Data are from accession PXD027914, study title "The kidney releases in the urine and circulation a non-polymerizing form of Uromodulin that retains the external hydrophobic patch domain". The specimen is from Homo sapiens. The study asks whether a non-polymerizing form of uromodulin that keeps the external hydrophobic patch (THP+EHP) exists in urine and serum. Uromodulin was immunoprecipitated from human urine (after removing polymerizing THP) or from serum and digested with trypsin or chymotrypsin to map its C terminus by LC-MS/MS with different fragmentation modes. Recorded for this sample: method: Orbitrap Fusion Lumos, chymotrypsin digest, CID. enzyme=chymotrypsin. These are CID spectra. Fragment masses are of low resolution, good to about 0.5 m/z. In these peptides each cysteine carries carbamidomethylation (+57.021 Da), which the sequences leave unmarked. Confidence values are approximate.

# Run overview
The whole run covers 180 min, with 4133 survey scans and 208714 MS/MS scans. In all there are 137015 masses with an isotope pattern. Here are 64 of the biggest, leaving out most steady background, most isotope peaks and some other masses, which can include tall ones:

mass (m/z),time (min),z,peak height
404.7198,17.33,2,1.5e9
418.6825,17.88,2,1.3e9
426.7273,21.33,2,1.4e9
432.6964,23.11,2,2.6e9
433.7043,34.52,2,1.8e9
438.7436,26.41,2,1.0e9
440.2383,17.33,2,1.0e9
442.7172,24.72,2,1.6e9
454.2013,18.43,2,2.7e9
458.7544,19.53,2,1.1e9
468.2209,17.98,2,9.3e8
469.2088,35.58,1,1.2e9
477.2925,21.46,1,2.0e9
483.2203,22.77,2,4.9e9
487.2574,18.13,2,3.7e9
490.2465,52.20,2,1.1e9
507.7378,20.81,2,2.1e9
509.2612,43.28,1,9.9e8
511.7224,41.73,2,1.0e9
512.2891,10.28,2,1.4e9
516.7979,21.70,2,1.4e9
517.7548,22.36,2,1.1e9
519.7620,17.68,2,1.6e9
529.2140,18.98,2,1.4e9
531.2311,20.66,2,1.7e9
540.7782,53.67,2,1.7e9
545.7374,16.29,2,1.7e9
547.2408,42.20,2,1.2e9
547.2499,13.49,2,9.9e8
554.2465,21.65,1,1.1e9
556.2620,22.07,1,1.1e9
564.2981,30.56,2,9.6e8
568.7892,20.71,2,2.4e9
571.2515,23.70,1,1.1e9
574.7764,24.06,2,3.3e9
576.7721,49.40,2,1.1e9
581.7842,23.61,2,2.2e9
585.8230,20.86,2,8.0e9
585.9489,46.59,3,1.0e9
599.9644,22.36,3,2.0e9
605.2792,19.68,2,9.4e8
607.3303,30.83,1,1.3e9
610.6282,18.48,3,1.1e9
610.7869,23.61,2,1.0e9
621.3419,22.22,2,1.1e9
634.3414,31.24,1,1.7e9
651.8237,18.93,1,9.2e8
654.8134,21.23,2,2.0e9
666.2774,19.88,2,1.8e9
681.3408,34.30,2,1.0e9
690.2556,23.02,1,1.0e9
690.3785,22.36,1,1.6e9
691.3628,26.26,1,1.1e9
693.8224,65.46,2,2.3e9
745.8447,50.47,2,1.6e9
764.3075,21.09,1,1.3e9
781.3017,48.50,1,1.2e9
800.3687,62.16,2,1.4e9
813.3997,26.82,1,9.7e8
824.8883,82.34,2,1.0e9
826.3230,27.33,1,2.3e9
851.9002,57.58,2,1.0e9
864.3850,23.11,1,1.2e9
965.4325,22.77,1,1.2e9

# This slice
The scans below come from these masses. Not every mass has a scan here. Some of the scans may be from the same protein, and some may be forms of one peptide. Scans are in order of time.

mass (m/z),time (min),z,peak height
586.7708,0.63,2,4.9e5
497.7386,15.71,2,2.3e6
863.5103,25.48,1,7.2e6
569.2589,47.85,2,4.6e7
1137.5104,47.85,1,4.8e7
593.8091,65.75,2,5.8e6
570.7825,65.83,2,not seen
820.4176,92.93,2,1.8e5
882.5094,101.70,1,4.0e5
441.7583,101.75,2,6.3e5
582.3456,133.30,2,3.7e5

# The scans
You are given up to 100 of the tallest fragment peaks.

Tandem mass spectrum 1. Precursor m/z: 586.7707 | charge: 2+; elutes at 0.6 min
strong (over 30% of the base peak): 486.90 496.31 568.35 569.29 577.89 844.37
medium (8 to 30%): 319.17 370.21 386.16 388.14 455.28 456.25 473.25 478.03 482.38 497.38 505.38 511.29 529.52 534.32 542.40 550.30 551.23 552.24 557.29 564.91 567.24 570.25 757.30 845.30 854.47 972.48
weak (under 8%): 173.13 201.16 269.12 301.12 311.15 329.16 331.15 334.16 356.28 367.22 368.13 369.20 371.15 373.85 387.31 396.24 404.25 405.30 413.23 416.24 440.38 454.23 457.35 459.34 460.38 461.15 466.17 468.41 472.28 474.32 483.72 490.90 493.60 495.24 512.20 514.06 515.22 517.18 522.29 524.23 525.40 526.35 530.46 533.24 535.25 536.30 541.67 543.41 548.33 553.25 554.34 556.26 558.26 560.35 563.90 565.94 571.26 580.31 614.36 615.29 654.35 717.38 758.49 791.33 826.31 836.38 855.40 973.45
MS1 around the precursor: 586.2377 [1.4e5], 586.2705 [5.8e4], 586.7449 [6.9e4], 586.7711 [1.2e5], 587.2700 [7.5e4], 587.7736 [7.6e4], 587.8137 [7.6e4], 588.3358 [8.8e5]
Marked peaks: 319.17 [y(2) +HY], 757.30 [y(6)], 844.37 [y(7) +S], 972.48 [y(8) +K], 486.90 [y(8)++], 201.16 [b(2) +TV], 416.24 [b(4) +KS], 473.25 [b(5) +G], 717.38 [b(7) +DE], 854.47 [b(8) +H], 496.31 [b(9)++ +H], 567.24 [y(4)-H2O], 370.21 [y(6)-H2O++], 826.31 [y(7)-H2O], 455.28 [b(5)-H2O], 836.38 [b(8)-H2O], 173.13 [a(2)], 577.89 [precursor-H2O++], 758.49 [y(6) isotope], 845.30 [y(7) isotope], 855.40 [b(8) isotope]
Sequences that fit:
1. TVKSGDEHHY [confident]
From: IgG receptor FcRn large subunit p51 (FCGRT, P55899)

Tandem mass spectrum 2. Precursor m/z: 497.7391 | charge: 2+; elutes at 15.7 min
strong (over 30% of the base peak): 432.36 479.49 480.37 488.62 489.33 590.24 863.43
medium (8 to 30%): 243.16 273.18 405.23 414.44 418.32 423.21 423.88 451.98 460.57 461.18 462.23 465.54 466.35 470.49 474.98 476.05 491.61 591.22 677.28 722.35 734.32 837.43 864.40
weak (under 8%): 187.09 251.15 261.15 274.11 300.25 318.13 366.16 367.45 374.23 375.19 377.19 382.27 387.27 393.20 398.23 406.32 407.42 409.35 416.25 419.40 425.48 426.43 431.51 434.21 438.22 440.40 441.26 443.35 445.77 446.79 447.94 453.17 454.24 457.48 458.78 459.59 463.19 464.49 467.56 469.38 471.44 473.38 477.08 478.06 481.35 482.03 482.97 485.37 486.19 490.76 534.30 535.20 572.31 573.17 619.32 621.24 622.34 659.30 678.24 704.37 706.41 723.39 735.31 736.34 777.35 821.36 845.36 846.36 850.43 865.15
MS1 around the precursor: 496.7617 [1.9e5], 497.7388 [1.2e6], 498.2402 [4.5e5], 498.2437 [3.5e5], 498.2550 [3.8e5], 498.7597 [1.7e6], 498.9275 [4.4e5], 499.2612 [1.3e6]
Marked peaks: 261.15 [y(2) +EL], 318.13 [y(3) +G], 405.23 [y(4) +S], 534.30 [y(5) +E], 621.24 [y(6) +S], 722.35 [y(7) +T], 850.43 [y(8) +K], 273.18 [b(3) +SGK], 374.23 [b(4) +T], 461.18 [b(5) +S], 590.24 [b(6) +E], 677.28 [b(7) +S], 734.32 [b(8) +G], 863.43 [b(9) +E], 432.36 [b(9)++], 243.16 [y(2)-H2O], 572.31 [b(6)-H2O], 659.30 [b(7)-H2O], 845.36 [b(9)-H2O], 488.62 [precursor-H2O++], 406.32 [y(4) isotope], 535.20 [y(5) isotope], 591.22 [b(6) isotope], 678.24 [b(7) isotope], 723.39 [y(7) isotope], 735.31 [b(8) isotope], 864.40 [b(9) isotope]
Sequences that fit:
1. SGKTSESGEL [confident]
From: Transthyretin (TTR, P02766)

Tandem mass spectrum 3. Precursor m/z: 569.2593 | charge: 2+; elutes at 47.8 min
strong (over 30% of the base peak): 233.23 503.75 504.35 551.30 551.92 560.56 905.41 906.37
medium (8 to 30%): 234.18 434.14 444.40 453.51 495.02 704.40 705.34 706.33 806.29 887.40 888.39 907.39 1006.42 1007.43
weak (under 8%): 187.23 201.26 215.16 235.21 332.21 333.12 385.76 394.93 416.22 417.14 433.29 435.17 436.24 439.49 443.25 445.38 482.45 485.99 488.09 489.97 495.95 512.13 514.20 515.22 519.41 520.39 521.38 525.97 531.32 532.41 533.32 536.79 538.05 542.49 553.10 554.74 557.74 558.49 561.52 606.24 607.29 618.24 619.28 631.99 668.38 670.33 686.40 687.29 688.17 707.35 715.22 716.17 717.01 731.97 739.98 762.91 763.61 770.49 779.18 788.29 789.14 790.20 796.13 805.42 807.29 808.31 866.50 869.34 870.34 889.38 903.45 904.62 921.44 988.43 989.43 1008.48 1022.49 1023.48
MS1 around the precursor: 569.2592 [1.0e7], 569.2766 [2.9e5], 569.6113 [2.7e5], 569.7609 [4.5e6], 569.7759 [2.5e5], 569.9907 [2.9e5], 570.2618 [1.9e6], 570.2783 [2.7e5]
Marked peaks: 233.23 [y(2) +TL], 332.21 [y(3) +V], 433.29 [y(4) +T], 704.40 [y(7) +PSS], 333.12 [b(3) +CGD], 434.14 [b(4) +T], 618.24 [b(6) +PS], 705.34 [b(7) +S], 806.29 [b(8) +T], 905.41 [b(9) +V], 1006.42 [b(10) +T], 215.16 [y(2)-H2O], 687.29 [b(7)-H2O], 788.29 [b(8)-H2O], 887.40 [b(9)-H2O], 988.43 [b(10)-H2O], 560.56 [precursor-H2O++], 435.17 [b(4) isotope], 706.33 [b(7) isotope], 807.29 [b(8) isotope], 989.43 [b(10)-H2O isotope]
Sequences that fit:
1. CGDTPSSTVTL [confident]

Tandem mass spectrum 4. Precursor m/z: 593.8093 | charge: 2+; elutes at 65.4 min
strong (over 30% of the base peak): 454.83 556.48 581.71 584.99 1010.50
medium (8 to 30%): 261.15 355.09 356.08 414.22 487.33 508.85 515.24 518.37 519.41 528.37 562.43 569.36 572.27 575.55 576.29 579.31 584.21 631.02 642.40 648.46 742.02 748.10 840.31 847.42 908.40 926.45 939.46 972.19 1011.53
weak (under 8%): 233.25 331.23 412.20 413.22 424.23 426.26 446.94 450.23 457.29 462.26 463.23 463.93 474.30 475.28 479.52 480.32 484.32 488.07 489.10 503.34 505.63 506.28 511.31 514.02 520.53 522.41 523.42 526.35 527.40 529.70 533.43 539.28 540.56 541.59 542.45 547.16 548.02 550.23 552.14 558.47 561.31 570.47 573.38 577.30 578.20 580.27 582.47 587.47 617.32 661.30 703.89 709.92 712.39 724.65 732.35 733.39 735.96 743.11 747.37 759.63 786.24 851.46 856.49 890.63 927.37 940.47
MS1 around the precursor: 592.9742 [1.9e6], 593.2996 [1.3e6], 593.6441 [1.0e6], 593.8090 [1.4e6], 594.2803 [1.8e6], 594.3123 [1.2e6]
Marked peaks: 475.28 [y(5)], 661.30 [y(7) +AD], 732.35 [y(8) +A], 926.45 [y(10) +PP], 261.15 [b(2) +IF], 526.35 [b(5) +PPA], 712.39 [b(7) +AD], 840.31 [b(8) +Q], 939.46 [b(9) +V], 1010.50 [b(10) +A], 572.27 [y(6)-H2O], 908.40 [y(10)-H2O], 579.31 [b(6)-H2O], 569.36 [a(6)], 584.99 [precursor-H2O++], 573.38 [y(6)-H2O isotope], 580.27 [b(6)-H2O isotope], 927.37 [y(10) isotope], 940.47 [b(9) isotope], 1011.53 [b(10) isotope]
Sequences that fit:
1. IFPPAADQVATG [confident]

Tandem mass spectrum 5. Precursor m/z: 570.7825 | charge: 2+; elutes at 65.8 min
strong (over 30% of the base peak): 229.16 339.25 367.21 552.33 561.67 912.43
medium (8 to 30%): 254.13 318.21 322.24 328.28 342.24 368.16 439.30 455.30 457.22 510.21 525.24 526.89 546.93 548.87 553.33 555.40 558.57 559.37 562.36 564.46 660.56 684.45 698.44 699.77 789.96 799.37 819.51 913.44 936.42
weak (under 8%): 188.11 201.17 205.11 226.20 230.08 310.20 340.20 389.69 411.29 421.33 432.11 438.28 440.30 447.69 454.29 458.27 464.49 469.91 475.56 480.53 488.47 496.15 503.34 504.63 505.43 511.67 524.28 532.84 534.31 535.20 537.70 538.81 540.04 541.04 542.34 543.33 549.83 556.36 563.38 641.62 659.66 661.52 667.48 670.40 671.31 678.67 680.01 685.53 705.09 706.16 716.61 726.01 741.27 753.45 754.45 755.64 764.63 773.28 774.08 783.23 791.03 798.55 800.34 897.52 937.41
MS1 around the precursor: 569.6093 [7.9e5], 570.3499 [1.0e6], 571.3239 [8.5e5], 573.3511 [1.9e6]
Marked peaks: 205.11 [y(1) +W], 455.30 [y(3) +SY], 684.45 [y(5) +TK], 799.37 [y(6) +D], 912.43 [y(7) +I], 229.16 [b(2) +VE], 342.24 [b(3) +I], 457.22 [b(4) +D], 936.42 [b(8)], 439.30 [b(4)-H2O], 201.17 [a(2)], 561.67 [precursor-H2O++], 440.30 [b(4)-H2O isotope], 458.27 [b(4) isotope], 685.53 [y(5) isotope], 800.34 [y(6) isotope], 913.44 [y(7) isotope], 937.41 [b(8) isotope]
Sequences that fit:
1. VEIDTKSYW [fairly confident]
2. VELDTKSYW [doubtful]
From: Transthyretin (TTR, P02766)

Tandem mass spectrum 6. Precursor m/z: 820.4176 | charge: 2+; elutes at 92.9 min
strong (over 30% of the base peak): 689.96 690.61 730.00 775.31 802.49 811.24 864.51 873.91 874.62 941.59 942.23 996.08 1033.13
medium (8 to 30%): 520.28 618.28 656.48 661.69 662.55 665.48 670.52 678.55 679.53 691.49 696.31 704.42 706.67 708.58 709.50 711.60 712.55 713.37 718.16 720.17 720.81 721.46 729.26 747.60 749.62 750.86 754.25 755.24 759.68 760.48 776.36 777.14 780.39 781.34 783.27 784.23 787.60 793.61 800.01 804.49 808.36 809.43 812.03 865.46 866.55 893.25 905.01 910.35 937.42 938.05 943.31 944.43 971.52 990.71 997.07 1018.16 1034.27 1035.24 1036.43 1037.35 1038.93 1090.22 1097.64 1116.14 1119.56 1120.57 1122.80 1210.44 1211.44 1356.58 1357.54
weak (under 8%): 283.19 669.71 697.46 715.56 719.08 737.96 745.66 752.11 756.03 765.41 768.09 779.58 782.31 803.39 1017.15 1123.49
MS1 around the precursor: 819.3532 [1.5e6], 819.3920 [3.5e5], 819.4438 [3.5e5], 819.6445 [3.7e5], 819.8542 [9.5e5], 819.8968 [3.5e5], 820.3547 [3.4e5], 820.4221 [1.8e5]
Marked peaks: 520.28 [y(4)], 775.31 [y(7) +PGT], 696.31 [b(7)], 864.51 [b(9) +PA], 1119.56 [b(12) +PGT], 765.41 [a(8)], 811.24 [precursor-H2O++], 776.36 [y(7) isotope], 865.46 [b(9) isotope], 1120.57 [b(12) isotope]
Sequences that fit:
1. HLTAVSSPAPGTPAFW at M+1 [tentative]
From: IgG receptor FcRn large subunit p51 (FCGRT, P55899), if the peptide is right

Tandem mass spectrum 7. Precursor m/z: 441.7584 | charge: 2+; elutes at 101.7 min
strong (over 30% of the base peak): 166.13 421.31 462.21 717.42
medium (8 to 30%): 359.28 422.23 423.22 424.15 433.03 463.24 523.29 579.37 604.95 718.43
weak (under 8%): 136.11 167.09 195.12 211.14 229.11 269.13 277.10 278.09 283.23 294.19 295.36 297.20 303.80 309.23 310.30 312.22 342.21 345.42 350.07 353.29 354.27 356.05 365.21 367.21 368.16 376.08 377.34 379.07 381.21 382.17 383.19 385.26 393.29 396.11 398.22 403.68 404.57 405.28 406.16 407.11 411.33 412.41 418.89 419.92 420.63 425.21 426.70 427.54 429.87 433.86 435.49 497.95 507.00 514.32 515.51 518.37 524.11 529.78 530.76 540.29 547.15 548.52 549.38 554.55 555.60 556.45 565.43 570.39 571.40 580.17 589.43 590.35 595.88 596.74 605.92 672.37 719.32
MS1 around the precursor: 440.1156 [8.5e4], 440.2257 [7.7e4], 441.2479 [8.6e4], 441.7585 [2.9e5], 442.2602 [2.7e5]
Marked peaks: 166.13 [y(1) +F], 294.19 [y(2) +Q], 365.21 [y(3) +A], 462.21 [y(4) +P], 672.37 [y(6) +PL], 421.31 [b(4)], 518.37 [b(5) +P], 589.43 [b(6) +A], 717.42 [b(7) +Q], 393.29 [a(4)], 433.03 [precursor-H2O++], 422.23 [b(4) isotope], 463.24 [y(4) isotope], 590.35 [b(6) isotope], 718.43 [b(7) isotope]
Sequences that fit:
1. LPPLPAQF [confident]
From: Vacuolar protein sorting-associated protein VTA1 homolog (VTA1, Q9NP79)

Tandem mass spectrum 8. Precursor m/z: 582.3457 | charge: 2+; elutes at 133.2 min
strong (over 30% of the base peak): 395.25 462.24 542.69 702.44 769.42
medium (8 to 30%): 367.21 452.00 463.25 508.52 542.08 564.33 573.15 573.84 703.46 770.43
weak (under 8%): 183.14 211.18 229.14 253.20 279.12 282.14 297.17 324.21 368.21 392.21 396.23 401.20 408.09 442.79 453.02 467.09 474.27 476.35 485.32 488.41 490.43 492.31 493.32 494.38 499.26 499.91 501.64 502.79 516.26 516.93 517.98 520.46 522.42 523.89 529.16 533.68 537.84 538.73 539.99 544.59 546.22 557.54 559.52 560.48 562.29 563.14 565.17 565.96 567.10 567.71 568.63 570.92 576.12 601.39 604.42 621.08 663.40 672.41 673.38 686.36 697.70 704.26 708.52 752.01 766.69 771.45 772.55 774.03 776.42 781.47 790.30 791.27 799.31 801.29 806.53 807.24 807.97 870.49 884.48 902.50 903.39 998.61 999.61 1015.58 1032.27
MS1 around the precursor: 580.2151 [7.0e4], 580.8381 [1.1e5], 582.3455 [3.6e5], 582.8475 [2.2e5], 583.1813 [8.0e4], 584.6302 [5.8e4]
Relative to scan 7, the neutral mass is about 281.17 Da heavier. The peaks in common include scan 7's y(4) and y(6). Shifted by that mass: that scan's b(4) to 702.44 (b(7) here), b(7) to 998.61 (b(10) here).
Marked peaks: 462.24 [y(4)], 672.41 [y(6) +PL], 769.42 [y(7) +P], 282.14 [b(3) +LAP], 395.25 [b(4) +L], 492.31 [b(5) +P], 702.44 [b(7) +PL], 998.61 [b(10) +PAQ], 367.21 [a(4)], 573.15 [precursor-H2O++], 396.23 [b(4) isotope], 463.25 [y(4) isotope], 493.32 [b(5) isotope], 673.38 [y(6) isotope], 703.46 [b(7) isotope], 770.43 [y(7) isotope], 999.61 [b(10) isotope]
Sequences that fit:
1. LAPLPPLPAQF [confident]
From: Vacuolar protein sorting-associated protein VTA1 homolog (VTA1, Q9NP79)

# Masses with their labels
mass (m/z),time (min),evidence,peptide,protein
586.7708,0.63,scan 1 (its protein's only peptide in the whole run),TVKSGDEHHY,FCGRT (rests on one peptide)
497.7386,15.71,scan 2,SGKTSESGEL,TTR
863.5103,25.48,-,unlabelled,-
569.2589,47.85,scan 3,CGDTPSSTVTL,-
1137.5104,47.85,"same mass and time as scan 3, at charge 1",CGDTPSSTVTL,-
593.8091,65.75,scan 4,IFPPAADQVATG,-
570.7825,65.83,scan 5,VEIDTKSYW,TTR
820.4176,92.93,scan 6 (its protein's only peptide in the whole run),HLTAVSSPAPGTPAFW at M+1 (uncertain),"FCGRT, if the peptide is right (rests on one peptide)"
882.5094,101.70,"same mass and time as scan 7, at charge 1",LPPLPAQF,VTA1
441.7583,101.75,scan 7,LPPLPAQF,VTA1
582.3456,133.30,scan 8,LAPLPPLPAQF,VTA1

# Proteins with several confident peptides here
- Scans 2 and 5: 2 peptides of Transthyretin (TTR, P02766). These scans cover residues 66-75 and 91-99 of its 147 residues.
- Scans 7 and 8: 2 peptides of Vacuolar protein sorting-associated protein VTA1 homolog (VTA1, Q9NP79). These scans cover residues 4-14 of its 307 residues.